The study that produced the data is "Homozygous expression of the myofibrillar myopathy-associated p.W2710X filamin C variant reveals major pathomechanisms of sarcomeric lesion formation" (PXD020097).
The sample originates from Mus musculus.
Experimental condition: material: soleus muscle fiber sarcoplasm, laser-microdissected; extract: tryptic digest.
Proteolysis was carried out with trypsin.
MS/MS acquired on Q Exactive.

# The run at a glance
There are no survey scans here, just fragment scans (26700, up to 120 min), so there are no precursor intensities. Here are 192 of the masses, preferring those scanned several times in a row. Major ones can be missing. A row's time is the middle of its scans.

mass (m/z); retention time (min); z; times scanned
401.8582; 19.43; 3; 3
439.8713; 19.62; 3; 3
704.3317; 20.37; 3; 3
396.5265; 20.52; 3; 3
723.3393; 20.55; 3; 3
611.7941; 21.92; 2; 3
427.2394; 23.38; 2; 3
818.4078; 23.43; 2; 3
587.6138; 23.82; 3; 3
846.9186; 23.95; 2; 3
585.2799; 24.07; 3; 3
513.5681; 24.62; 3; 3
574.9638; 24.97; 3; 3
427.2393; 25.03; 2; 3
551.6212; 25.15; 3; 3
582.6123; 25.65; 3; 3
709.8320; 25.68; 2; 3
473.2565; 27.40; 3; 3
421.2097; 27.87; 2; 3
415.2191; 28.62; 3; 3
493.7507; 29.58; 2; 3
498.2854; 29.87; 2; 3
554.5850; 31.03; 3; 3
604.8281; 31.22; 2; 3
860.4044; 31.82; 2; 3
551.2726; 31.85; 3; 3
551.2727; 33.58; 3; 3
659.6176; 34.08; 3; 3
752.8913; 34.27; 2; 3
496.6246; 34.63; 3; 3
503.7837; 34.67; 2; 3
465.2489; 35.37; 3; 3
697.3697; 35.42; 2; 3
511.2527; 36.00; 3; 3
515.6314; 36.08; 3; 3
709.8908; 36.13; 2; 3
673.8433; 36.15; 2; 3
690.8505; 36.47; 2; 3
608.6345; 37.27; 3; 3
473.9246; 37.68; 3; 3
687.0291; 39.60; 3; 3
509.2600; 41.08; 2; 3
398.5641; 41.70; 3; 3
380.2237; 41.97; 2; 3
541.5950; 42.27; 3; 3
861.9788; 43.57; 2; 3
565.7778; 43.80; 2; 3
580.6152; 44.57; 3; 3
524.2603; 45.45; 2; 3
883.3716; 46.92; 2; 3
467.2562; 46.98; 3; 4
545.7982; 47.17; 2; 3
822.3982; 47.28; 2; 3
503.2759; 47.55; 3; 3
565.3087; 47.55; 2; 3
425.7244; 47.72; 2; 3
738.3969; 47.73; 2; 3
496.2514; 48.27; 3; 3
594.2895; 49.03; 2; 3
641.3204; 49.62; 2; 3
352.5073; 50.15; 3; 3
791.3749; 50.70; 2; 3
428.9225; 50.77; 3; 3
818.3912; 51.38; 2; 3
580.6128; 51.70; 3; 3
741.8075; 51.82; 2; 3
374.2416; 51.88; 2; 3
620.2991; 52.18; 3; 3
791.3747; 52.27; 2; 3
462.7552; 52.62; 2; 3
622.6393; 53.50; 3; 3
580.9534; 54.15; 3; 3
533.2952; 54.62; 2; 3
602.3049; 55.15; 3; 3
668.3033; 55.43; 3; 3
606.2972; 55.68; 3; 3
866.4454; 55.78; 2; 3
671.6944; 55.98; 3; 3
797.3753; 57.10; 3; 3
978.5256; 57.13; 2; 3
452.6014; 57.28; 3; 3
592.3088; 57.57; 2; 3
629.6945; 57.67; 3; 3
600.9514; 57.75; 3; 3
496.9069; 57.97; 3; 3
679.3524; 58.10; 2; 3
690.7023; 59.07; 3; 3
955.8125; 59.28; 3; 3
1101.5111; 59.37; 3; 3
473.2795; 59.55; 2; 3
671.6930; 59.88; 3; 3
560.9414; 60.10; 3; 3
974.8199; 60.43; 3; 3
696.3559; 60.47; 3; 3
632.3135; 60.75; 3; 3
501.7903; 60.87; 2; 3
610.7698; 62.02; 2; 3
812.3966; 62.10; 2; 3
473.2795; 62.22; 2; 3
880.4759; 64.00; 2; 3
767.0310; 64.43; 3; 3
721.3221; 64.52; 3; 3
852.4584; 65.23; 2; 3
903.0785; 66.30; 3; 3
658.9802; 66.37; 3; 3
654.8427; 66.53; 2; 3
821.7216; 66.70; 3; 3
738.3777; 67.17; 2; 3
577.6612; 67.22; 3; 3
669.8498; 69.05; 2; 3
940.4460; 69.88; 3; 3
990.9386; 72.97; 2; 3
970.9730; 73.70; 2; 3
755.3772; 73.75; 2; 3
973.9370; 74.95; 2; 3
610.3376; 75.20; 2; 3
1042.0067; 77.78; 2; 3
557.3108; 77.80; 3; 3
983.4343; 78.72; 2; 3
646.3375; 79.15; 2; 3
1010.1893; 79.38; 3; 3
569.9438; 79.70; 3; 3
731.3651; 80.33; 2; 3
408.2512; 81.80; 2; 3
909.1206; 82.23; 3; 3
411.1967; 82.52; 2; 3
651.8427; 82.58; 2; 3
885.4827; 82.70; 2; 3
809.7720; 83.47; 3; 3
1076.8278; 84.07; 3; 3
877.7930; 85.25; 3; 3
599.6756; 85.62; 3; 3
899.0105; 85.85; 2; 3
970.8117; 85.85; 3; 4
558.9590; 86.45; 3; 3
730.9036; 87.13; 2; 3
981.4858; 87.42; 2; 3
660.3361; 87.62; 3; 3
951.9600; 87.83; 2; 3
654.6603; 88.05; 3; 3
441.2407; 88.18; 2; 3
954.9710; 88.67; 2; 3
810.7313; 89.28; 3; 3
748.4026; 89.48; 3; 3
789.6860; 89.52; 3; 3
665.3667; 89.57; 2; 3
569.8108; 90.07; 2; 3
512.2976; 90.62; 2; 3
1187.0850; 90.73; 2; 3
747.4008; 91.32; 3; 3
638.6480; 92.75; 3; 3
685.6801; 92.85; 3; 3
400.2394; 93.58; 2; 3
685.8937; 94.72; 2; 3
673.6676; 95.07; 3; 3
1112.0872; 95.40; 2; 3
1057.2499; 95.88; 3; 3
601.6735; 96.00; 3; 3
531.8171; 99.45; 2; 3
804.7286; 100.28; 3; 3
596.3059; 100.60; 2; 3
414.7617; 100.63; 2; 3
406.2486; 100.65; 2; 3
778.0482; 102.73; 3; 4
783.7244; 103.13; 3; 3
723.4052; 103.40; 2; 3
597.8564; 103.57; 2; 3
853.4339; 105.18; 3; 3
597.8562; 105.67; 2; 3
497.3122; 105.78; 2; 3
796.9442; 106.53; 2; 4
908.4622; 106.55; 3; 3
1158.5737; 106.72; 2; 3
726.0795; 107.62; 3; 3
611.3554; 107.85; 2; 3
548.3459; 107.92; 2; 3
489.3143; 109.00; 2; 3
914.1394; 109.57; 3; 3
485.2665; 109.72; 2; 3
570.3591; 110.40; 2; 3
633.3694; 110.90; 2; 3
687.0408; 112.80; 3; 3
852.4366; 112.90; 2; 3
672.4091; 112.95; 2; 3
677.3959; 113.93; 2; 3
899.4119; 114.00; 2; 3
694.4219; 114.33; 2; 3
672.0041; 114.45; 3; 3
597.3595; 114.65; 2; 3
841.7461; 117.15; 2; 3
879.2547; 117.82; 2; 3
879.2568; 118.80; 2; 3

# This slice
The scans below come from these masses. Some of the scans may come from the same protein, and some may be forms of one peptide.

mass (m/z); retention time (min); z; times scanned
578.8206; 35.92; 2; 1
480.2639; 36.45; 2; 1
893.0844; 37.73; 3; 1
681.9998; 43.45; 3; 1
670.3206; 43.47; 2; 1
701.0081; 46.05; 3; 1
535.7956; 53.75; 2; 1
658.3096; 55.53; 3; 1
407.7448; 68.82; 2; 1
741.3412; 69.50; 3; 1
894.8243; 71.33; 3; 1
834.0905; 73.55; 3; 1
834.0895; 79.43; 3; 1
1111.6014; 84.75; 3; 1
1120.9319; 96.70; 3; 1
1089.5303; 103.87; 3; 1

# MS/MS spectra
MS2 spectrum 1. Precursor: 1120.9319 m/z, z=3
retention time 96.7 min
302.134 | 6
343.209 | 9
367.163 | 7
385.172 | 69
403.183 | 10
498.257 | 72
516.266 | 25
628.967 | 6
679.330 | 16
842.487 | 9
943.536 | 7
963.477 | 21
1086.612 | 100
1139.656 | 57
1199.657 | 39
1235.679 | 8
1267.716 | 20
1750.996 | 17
Peaks accounted for: y3 at 343.209, y8 at 842.487, y9 at 943.536, y11 at 1139.656, y12 at 1267.716, y16 at 1750.996, y20++ at 1086.612, y22++ at 1199.657, b3 at 302.134, b4 at 403.183, b5 at 516.266, b6 at 679.330, b9 at 963.477, b4-H2O at 385.172, b5-H2O at 498.257
Putative peptide: (fo)-SSVTLYVNAPEPPQVLQELQPVTVQSGKPAR (35%)
From: Titin (Ttn, A2ASS6), if the peptide is right

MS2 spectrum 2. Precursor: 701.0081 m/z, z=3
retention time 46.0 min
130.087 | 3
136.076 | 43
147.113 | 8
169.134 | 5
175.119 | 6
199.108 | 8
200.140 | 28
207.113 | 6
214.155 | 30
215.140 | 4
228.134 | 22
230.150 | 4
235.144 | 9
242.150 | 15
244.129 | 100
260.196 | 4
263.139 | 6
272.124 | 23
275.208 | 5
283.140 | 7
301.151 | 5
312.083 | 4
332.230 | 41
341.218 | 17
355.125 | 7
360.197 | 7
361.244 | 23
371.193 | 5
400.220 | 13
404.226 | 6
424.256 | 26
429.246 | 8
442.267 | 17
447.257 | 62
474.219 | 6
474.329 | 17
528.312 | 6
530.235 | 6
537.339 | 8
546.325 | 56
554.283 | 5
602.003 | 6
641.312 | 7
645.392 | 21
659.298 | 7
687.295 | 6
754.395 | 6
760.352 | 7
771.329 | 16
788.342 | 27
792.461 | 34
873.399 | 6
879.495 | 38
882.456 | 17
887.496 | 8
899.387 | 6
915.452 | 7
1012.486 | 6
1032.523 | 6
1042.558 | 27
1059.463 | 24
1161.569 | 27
Peaks accounted for: y1 at 147.113, y2 at 275.208, y3 at 332.230, y4 at 447.257, y5 at 546.325, y6 at 645.392, y7 at 792.461, y8 at 879.495, y9 at 1042.558, y16++ at 915.452, b2 at 272.124, b7 at 873.399, b9 at 1059.463, b9++ at 530.235, y1-NH3 at 130.087, y4-H2O at 429.246, y5-H2O at 528.312, a2 at 244.129, internal TK at 230.150, internal DGK at 301.151, internal VVDG at 371.193, internal VDGK at 400.220, internal TKED at 474.219, Y immonium at 136.076
Putative peptide: (cam)-DVTKEDQGEYSFVVDGKK (65%); D(cam)VTKEDQGEYSFVVDGKK (5%)
Same sequence; the site is what is uncertain.
From: Titin (Ttn, A2ASS6), if the peptide is right

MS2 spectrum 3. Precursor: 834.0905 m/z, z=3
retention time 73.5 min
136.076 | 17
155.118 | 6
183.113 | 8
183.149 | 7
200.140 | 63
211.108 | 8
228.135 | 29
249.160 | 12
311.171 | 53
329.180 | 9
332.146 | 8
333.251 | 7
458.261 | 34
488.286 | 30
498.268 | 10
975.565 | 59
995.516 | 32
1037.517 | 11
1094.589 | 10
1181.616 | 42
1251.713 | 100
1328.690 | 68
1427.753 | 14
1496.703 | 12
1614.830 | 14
Peaks accounted for: y4 at 458.261, y8 at 995.516, y9 at 1094.589, y10 at 1181.616, y11 at 1328.690, y12 at 1427.753, b2 at 228.135, b3 at 329.180, b2-NH3 at 211.108, b3-H2O at 311.171, a2 at 200.140, internal TET at 332.146
Putative peptide: NLTVTETQDAVFSVELTH(cam)PDVK (30%); NLTVTETQDAVFSVE(cam)LTHPDVK (5%)
Same sequence; the site is what is uncertain.
From: Titin (Ttn, A2ASS6), if the peptide is right

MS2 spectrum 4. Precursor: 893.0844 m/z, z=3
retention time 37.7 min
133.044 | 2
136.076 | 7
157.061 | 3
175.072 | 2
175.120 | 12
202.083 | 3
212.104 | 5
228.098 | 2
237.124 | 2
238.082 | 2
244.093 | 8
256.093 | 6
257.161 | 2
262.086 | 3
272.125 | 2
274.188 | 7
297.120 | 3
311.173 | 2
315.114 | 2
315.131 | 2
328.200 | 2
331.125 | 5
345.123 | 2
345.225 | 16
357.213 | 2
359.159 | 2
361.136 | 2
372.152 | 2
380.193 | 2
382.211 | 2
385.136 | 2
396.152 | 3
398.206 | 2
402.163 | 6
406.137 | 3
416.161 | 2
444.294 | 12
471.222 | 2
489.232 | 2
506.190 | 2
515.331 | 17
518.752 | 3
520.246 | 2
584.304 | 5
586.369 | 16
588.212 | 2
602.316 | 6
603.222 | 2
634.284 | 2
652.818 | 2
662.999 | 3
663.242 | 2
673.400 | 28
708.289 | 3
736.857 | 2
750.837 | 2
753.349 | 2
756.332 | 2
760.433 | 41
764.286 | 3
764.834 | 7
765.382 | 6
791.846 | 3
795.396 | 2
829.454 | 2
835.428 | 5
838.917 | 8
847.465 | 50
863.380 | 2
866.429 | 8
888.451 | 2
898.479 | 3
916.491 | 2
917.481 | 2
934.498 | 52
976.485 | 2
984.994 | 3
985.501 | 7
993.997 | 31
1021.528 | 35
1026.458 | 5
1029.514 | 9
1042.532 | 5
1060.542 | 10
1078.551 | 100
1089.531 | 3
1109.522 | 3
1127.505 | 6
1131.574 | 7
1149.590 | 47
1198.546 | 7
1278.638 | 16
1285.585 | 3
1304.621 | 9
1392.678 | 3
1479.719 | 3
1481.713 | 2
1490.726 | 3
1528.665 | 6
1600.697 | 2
Peaks accounted for: y1 at 175.120, y2 at 274.188, y3 at 345.225, y4 at 444.294, y5 at 515.331, y6 at 586.369, y7 at 673.400, y8 at 760.433, y9 at 847.465, y10 at 934.498, y11 at 1021.528, y12 at 1078.551, y13 at 1149.590, y14 at 1278.638, y15 at 1392.678, y16 at 1479.719, b3 at 357.213, b6 at 602.316, b7 at 765.382, b8 at 866.429, b9 at 1026.458, b10 at 1127.505, b11 at 1198.546, b12 at 1285.585, b14 at 1528.665, b14++ at 764.834, y2-NH3 at 257.161, y3-NH3 at 328.200, y9-H2O at 829.454, y10-H2O at 916.491, y12-H2O at 1060.542, y13-H2O at 1131.574, b6-H2O at 584.304, b12-H2O++ at 634.284, b15-NH3++ at 791.846, b17-H2O++ at 863.380, internal SS-H2O at 157.061, internal SS at 175.072, internal SN at 202.083, internal NE at 244.093, internal TC(cam) at 262.086, internal NEA-H2O at 297.120, internal NEA at 315.131, internal SNE at 331.125, internal DSGT at 361.136, internal NEAG at 372.152, internal ASNE at 402.163, C(cam) immonium at 133.044, Y immonium at 136.076
Putative peptide: LKDSGTYTC(cam)TASNEAGSSSSSAAVAVR (99%)
From: Titin (Ttn, A2ASS6)

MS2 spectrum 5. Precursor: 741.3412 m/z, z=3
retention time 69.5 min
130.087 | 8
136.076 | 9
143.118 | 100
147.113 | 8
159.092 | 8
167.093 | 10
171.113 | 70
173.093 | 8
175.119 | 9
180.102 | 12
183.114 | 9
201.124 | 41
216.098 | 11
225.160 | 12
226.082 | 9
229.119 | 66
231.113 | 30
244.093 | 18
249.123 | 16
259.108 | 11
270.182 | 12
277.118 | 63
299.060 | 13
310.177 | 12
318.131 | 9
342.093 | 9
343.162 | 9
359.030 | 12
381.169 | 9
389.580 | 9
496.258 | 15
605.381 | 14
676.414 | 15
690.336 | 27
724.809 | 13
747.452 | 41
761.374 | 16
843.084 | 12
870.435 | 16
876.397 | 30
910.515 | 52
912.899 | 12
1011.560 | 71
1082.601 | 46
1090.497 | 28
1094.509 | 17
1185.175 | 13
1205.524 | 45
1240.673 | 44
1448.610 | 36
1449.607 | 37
Peaks accounted for: y1 at 147.113, y2 at 310.177, y3 at 496.258, y4 at 690.336, y5 at 761.374, y6 at 876.397, y8 at 1090.497, y9 at 1205.524, y11 at 1448.610, y11++ at 724.809, b2 at 171.113, b3 at 270.182, y1-NH3 at 130.087, b8-H2O at 870.435, a2 at 143.118, internal EVN at 343.162, Y immonium at 136.076, W immonium at 159.092, y11 13C at 1449.607
Putative peptide: AVVEFEVNEDDVDAH(cam)WYK (90%)
From: Titin (Ttn, A2ASS6)

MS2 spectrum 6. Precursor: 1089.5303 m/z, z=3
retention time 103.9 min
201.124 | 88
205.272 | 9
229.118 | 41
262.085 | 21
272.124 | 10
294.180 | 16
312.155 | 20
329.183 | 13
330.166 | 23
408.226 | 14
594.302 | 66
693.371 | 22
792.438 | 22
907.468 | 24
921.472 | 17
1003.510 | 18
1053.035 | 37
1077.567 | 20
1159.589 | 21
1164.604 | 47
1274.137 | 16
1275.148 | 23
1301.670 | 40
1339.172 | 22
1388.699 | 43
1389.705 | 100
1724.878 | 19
Peaks accounted for: y2 at 294.180, y3 at 408.226, y4 at 594.302, y5 at 693.371, y6 at 792.438, y7 at 907.468, y9 at 1077.567, y10 at 1164.604, y11 at 1301.670, y12 at 1388.699, y17++ at 1003.510, y18++ at 1053.035, y20++ at 1159.589, y22++ at 1274.137, b2 at 229.118, b3 at 330.166, y16-NH3++ at 921.472, b3-H2O at 312.155, a2 at 201.124, internal TC(cam) at 262.085
Putative peptide: DLTC(cam)TETQNVVFEVELSHSGIDVVWNFK (99%)
From: Titin (Ttn, A2ASS6)

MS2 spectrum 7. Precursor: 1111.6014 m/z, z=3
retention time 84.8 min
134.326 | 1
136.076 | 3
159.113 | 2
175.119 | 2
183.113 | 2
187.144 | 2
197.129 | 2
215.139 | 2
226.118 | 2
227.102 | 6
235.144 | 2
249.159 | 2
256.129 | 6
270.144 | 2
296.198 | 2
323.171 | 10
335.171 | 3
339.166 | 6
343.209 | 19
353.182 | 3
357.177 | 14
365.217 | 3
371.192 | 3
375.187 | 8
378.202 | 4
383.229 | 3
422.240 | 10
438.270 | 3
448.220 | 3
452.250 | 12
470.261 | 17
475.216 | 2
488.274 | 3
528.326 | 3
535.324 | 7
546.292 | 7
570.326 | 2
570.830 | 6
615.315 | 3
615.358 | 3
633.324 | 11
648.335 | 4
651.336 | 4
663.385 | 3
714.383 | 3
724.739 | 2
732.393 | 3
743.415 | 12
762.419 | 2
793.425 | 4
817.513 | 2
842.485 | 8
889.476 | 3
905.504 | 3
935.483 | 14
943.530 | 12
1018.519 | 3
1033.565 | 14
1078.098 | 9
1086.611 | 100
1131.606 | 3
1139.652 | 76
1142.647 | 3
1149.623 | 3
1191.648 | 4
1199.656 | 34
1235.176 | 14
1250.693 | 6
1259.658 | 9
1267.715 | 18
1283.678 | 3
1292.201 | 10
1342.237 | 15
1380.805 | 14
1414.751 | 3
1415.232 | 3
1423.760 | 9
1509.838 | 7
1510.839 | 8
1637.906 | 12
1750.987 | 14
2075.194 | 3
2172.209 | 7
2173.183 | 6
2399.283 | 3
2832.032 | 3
Peaks accounted for: y1 at 175.119, y3 at 343.209, y5 at 528.326, y6 at 615.358, y7 at 743.415, y8 at 842.485, y9 at 943.530, y11 at 1139.652, y11++ at 570.326, y12 at 1267.715, y13 at 1380.805, y14 at 1509.838, y15 at 1637.906, y16 at 1750.987, y20 at 2172.209, y20++ at 1086.611, y22++ at 1199.656, y23++ at 1235.176, y24++ at 1292.201, b4 at 375.187, b5 at 488.274, b6 at 651.336, b9 at 935.483, y12-NH3 at 1250.693, y20-NH3++ at 1078.098, y24-NH3++ at 1283.678, y26-NH3++ at 1414.751, b3-H2O at 256.129, b4-H2O at 357.177, b5-H2O at 470.261, b6-H2O at 633.324, b7-H2O at 732.393, internal TL-CO at 187.144, internal PV at 197.129, internal TL at 215.139, internal PQ at 226.118, internal PE at 227.102, internal PPQ at 323.171, internal LQE-H2O at 353.182, internal LQE at 371.192, internal TLY at 378.202, internal PPQV at 422.240, internal PQVL at 438.270, internal YVNA at 448.220, internal PPQVL at 535.324, internal PEPPQV at 648.335, internal PPQVLQ at 663.385, Y immonium at 136.076, y14 13C at 1510.839
Putative peptide: SSVTLYVNAPEPPQVLQELQPVTVQSGKPAR (99%)
From: Titin (Ttn, A2ASS6)

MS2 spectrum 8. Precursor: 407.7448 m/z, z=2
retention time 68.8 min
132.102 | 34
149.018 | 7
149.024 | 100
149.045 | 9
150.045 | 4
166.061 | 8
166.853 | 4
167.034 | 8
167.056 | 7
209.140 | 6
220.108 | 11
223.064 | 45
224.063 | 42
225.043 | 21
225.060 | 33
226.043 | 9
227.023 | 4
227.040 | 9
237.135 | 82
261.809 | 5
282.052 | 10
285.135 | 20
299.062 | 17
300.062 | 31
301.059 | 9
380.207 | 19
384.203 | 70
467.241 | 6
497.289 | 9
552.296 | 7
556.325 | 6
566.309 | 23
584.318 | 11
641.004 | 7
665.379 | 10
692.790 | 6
Peaks accounted for: y1 at 132.102, b2 at 237.135, b3 at 384.203, b4 at 497.289, b5 at 584.318, b5-H2O at 566.309, b6-H2O at 665.379, a2 at 209.140, a5 at 556.325
Putative peptide: VHFLSVL (98%)
From: Titin (Ttn, A2ASS6)

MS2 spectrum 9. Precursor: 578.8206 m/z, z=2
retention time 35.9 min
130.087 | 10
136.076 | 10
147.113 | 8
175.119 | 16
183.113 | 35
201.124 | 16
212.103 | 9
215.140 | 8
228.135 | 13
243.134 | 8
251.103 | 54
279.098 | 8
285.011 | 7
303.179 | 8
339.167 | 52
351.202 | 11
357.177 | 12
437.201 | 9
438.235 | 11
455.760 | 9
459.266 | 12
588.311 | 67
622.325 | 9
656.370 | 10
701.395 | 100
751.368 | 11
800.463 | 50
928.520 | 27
Peaks accounted for: y1 at 175.119, y2 at 303.179, y3 at 459.266, y4 at 588.311, y5 at 701.395, y5++ at 351.202, y6 at 800.463, y7 at 928.520, b3 at 357.177, y7-H2O++ at 455.760, b3-H2O at 339.167, b4-H2O at 438.235, a2 at 201.124, internal IE-CO at 215.140, internal VQ at 228.135, internal IE at 243.134
Putative peptide: EVQVIEK(fo)QR (90%)
From: Titin (Ttn, A2ASS6)

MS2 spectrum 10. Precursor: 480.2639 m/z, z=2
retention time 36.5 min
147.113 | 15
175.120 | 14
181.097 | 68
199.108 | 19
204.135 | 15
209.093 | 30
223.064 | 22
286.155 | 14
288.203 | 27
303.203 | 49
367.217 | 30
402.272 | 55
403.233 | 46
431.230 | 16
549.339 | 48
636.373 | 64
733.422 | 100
Peaks accounted for: y1 at 147.113, y2 at 303.203, y3 at 402.272, y4 at 549.339, y5 at 636.373, y6 at 733.422, y6++ at 367.217, b2-H2O at 209.093, a2 at 199.108, internal FVK(fo) at 403.233, internal PSFV at 431.230
Putative peptide: EPPSFVK(fo)K (85%)
From: Titin (Ttn, A2ASS6)

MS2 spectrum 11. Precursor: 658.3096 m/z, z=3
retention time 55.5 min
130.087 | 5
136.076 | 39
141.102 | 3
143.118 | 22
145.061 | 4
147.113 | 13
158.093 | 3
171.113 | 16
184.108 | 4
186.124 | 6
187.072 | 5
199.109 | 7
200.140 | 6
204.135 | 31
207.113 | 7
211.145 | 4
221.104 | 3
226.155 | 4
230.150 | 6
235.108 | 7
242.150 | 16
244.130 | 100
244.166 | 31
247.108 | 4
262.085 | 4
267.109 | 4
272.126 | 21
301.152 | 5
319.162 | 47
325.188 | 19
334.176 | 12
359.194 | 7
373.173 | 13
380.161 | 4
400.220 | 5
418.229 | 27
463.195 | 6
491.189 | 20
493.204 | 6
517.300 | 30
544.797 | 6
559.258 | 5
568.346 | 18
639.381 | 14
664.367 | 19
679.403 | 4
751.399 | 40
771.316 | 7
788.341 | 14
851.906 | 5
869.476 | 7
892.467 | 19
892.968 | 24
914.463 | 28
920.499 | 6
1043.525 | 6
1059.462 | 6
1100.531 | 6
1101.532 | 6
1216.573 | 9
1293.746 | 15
Peaks accounted for: y1 at 147.113, y2 at 204.135, y3 at 319.162, y4 at 418.229, y5 at 517.300, y6 at 664.367, y7 at 751.399, y8 at 914.463, y10 at 1100.531, b2 at 272.126, b3 at 373.173, b9 at 1059.462, y1-NH3 at 130.087, y2-H2O at 186.124, y3-H2O at 301.152, y4-H2O at 400.220, a1 at 145.061, a2 at 244.130, internal GE at 187.072, internal SF-CO at 207.113, internal TK at 230.150, internal SF at 235.108, internal SFV at 334.176, internal TKE at 359.194, Y immonium at 136.076, y10 13C at 1101.532
Putative peptide: (cam)-DVTKEDQGEYSFVVDGK (70%)
From: Titin (Ttn, A2ASS6), if the peptide is right

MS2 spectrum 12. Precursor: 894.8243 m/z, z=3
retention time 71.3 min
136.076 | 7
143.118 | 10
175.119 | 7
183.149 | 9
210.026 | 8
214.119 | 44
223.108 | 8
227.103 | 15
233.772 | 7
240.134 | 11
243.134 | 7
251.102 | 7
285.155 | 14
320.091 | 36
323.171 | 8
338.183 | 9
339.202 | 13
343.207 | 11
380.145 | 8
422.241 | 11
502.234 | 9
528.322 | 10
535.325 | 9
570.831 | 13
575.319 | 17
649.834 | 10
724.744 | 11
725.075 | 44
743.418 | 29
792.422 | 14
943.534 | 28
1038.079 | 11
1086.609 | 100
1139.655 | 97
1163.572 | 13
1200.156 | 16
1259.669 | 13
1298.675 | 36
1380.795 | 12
Relative to scan 7, this peptide measures about 650.33 Da lighter. Recurring here: that scan's y1, y3, y5, y7, y9, y11, y13 and y20++. Moved by the same mass: scan 7's b9 to 285.155 (b3 here).
Peaks accounted for: y1 at 175.119, y3 at 343.207, y5 at 528.322, y7 at 743.418, y9 at 943.534, y11 at 1139.655, y13 at 1380.795, y19++ at 1038.079, y20++ at 1086.609, b2 at 214.119, b3 at 285.155, internal PE at 227.103, internal EL at 243.134, internal PPQ at 323.171, internal LQP at 339.202, internal PPQV at 422.241, internal PPQVL at 535.325
Putative peptide: VNAPEPPQVLQELQPVTVQSGKPAR (90%)
From: Titin (Ttn, A2ASS6)

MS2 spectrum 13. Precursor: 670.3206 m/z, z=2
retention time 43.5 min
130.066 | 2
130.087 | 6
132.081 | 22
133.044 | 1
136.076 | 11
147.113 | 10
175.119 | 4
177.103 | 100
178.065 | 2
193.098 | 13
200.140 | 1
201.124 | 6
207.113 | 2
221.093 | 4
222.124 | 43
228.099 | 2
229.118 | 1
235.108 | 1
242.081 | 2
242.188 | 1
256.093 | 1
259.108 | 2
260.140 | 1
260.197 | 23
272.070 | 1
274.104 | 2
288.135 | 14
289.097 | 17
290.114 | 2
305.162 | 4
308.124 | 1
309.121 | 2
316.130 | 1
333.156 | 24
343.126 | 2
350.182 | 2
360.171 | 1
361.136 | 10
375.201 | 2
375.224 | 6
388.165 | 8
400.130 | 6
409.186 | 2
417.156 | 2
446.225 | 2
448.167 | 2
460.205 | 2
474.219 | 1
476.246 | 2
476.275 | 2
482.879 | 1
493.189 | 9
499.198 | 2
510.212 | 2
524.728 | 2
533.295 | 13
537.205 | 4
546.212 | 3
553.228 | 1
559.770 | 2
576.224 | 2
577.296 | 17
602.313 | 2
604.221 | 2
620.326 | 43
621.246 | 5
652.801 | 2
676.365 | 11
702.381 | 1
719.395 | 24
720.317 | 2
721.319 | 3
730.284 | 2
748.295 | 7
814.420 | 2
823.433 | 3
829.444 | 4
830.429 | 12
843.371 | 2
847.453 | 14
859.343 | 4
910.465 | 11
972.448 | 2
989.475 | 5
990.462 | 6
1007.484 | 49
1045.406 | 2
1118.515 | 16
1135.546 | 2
Peaks accounted for: y1 at 147.113, y2 at 260.197, y3 at 375.224, y4 at 476.275, y5 at 533.295, y6 at 620.326, y7 at 719.395, y8 at 847.453, y9 at 1007.484, y10 at 1135.546, b2 at 333.156, b3 at 493.189, b4 at 621.246, b5 at 720.317, y1-NH3 at 130.087, y2-H2O at 242.188, y6-H2O at 602.313, y8-H2O at 829.444, y8-NH3 at 830.429, y9-H2O at 989.475, y9-NH3 at 990.462, y10-NH3 at 1118.515, b2-NH3 at 316.130, b4-NH3 at 604.221, a1 at 177.103, a2 at 305.162, internal DL-CO at 201.124, internal DL at 229.118, internal GTD-H2O at 256.093, internal GTD at 274.104, internal QC(cam) at 289.097, internal SGTD at 361.136, internal C(cam)QV at 388.165, internal QC(cam)Q at 417.156, C(cam) immonium at 133.044
Putative peptide: (cam)-FQC(cam)QVSGTDLK (85%)
From: Titin (Ttn, A2ASS6)

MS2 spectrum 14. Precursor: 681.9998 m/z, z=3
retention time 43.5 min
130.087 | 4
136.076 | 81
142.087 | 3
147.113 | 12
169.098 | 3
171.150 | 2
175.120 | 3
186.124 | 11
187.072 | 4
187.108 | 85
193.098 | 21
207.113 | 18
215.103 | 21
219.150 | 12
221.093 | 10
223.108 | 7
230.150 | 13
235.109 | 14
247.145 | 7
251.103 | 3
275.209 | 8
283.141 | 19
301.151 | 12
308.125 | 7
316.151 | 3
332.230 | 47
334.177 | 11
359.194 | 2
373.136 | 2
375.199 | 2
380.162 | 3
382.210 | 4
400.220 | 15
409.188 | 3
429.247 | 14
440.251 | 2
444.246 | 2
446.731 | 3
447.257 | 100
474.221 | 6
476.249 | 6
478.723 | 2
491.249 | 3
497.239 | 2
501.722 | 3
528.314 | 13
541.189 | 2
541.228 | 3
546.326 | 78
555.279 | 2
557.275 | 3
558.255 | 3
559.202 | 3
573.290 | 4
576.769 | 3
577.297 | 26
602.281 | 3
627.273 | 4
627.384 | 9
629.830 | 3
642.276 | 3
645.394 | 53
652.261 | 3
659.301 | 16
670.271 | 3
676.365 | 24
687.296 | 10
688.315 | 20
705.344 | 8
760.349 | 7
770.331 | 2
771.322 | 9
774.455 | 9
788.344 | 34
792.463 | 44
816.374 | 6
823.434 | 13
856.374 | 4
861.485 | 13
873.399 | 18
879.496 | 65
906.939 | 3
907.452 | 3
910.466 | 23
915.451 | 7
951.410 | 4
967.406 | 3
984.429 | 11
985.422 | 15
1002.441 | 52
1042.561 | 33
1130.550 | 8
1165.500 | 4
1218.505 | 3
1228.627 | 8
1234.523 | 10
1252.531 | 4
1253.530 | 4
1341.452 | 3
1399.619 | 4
Peaks accounted for: y1 at 147.113, y2 at 275.209, y3 at 332.230, y4 at 447.257, y5 at 546.326, y6 at 645.394, y7 at 792.463, y8 at 879.496, y8++ at 440.251, y9 at 1042.561, y11 at 1228.627, y16++ at 915.451, b2 at 215.103, b3 at 316.151, b4 at 444.246, b5 at 573.290, b6 at 688.315, b7 at 816.374, b8 at 873.399, b9 at 1002.441, b9++ at 501.722, b10 at 1165.500, b11 at 1252.531, y1-NH3 at 130.087, y4-H2O at 429.247, y5-H2O at 528.314, y6-H2O at 627.384, y7-H2O at 774.455, y8-H2O at 861.485, y10-H2O++ at 577.297, y16-NH3++ at 906.939, b5-H2O at 555.279, b8-NH3 at 856.374, b9-H2O at 984.429, b9-NH3 at 985.422, b11-H2O at 1234.523, a2 at 187.108, internal GK at 186.124, internal GE at 187.072, internal SF-CO at 207.113, internal FV-CO at 219.150, internal YS-CO at 223.108, internal TK at 230.150, internal SF at 235.109, internal FV at 247.145, internal YS at 251.103, internal DGK at 301.151, internal SFV at 334.177, internal TKE at 359.194, internal EDQ at 373.136, internal VDGK at 400.220, internal TKED at 474.221, internal YSFV at 497.239, Y immonium at 136.076, b11 13C at 1253.530
Putative peptide: DVTKEDQGEYSFVVDGKK (99%)
From: Titin (Ttn, A2ASS6)

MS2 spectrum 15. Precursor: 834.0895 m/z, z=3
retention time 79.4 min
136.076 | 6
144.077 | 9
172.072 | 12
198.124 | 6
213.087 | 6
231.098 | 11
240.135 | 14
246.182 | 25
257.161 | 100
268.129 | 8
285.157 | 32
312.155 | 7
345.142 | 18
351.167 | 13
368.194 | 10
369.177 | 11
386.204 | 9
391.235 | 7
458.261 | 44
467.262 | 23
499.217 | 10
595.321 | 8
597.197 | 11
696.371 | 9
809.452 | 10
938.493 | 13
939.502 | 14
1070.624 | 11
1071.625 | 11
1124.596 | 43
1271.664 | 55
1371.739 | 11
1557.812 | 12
Peaks accounted for: y2 at 246.182, y4 at 458.261, y5 at 595.321, y6 at 696.371, y7 at 809.452, y8 at 938.493, y10 at 1124.596, y11 at 1271.664, b1 at 172.072, b2 at 285.157, b3 at 386.204, b2-NH3 at 268.129, b3-H2O at 368.194, b3-NH3 at 369.177, b4-H2O at 467.262, a1 at 144.077, a2 at 257.161, internal PD at 213.087, internal TE at 231.098, internal PDV at 312.155, internal TQD at 345.142, y8 13C at 939.502
Putative peptide: (cam)-NLTVTETQDAVFSVELTHPDVK (90%)
From: Titin (Ttn, A2ASS6)

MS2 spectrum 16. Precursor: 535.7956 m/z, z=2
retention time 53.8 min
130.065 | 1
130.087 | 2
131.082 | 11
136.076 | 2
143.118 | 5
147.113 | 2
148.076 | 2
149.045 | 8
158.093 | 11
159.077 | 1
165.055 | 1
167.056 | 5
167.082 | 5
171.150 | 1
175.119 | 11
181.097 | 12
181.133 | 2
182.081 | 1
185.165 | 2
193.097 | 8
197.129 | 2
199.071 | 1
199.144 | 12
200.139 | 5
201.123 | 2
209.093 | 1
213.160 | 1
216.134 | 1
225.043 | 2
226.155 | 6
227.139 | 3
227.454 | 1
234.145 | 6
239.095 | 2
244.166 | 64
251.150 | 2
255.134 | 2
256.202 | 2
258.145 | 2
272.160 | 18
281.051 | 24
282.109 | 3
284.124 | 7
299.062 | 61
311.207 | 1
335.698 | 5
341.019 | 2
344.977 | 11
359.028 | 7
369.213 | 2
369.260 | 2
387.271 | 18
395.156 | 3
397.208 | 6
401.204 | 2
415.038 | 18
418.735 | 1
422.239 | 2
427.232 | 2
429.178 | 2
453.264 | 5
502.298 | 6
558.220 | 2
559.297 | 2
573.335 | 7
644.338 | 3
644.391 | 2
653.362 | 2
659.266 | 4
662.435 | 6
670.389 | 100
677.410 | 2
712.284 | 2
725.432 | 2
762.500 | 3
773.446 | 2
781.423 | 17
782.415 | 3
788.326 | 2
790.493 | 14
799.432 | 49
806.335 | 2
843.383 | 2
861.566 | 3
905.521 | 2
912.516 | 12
Peaks accounted for: y1 at 175.119, y3 at 387.271, y4 at 502.298, y5 at 573.335, y6 at 670.389, y6++ at 335.698, y7 at 799.432, y8 at 912.516, b1 at 159.077, b2 at 272.160, b3 at 401.204, y1-NH3 at 158.093, y3-H2O at 369.260, y6-NH3 at 653.362, y7-H2O at 781.423, a1 at 131.082, a2 at 244.166, internal IV-CO at 185.165, internal IV at 213.160, internal PAD at 284.124, internal PADI at 397.208
Putative peptide: (cam)-TLEPADIVR (75%)
From: Titin (Ttn, A2ASS6), if the peptide is right

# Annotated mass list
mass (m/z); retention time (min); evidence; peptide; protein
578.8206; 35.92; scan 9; EVQVIEK(fo)QR; Ttn
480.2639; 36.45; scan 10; EPPSFVK(fo)K; Ttn
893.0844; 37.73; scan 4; LKDSGTYTC(cam)TASNEAGSSSSSAAVAVR; Ttn
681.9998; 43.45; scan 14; DVTKEDQGEYSFVVDGKK; Ttn
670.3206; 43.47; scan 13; (cam)-FQC(cam)QVSGTDLK; Ttn
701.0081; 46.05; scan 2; (cam)-DVTKEDQGEYSFVVDGKK (uncertain); Ttn, if the peptide is right
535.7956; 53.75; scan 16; (cam)-TLEPADIVR (uncertain); Ttn, if the peptide is right
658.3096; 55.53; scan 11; (cam)-DVTKEDQGEYSFVVDGK (uncertain); Ttn, if the peptide is right
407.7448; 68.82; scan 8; VHFLSVL; Ttn
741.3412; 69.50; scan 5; AVVEFEVNEDDVDAH(cam)WYK; Ttn
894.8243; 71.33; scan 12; VNAPEPPQVLQELQPVTVQSGKPAR; Ttn
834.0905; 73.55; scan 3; NLTVTETQDAVFSVELTH(cam)PDVK (only a guess); Ttn, if the peptide is right
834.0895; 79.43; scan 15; (cam)-NLTVTETQDAVFSVELTHPDVK; Ttn
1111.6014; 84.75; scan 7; SSVTLYVNAPEPPQVLQELQPVTVQSGKPAR; Ttn
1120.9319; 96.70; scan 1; (fo)-SSVTLYVNAPEPPQVLQELQPVTVQSGKPAR (only a guess); Ttn, if the peptide is right
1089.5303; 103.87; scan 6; DLTC(cam)TETQNVVFEVELSHSGIDVVWNFK; Ttn

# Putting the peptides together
- Scans 4, 5, 6, 7, 8, 9, 10, 12, 13, 14 and 15: 11 peptides of Titin (Ttn, A2ASS6). These scans cover residues 2234-2240, 2333-2350, 2547-2574, 2721-2742, 3161-3187, 3233-3263, 3370-3380 and 4596-4630 of its 35213 residues. Scans 1, 2, 3, 11 and 16 may belong here too.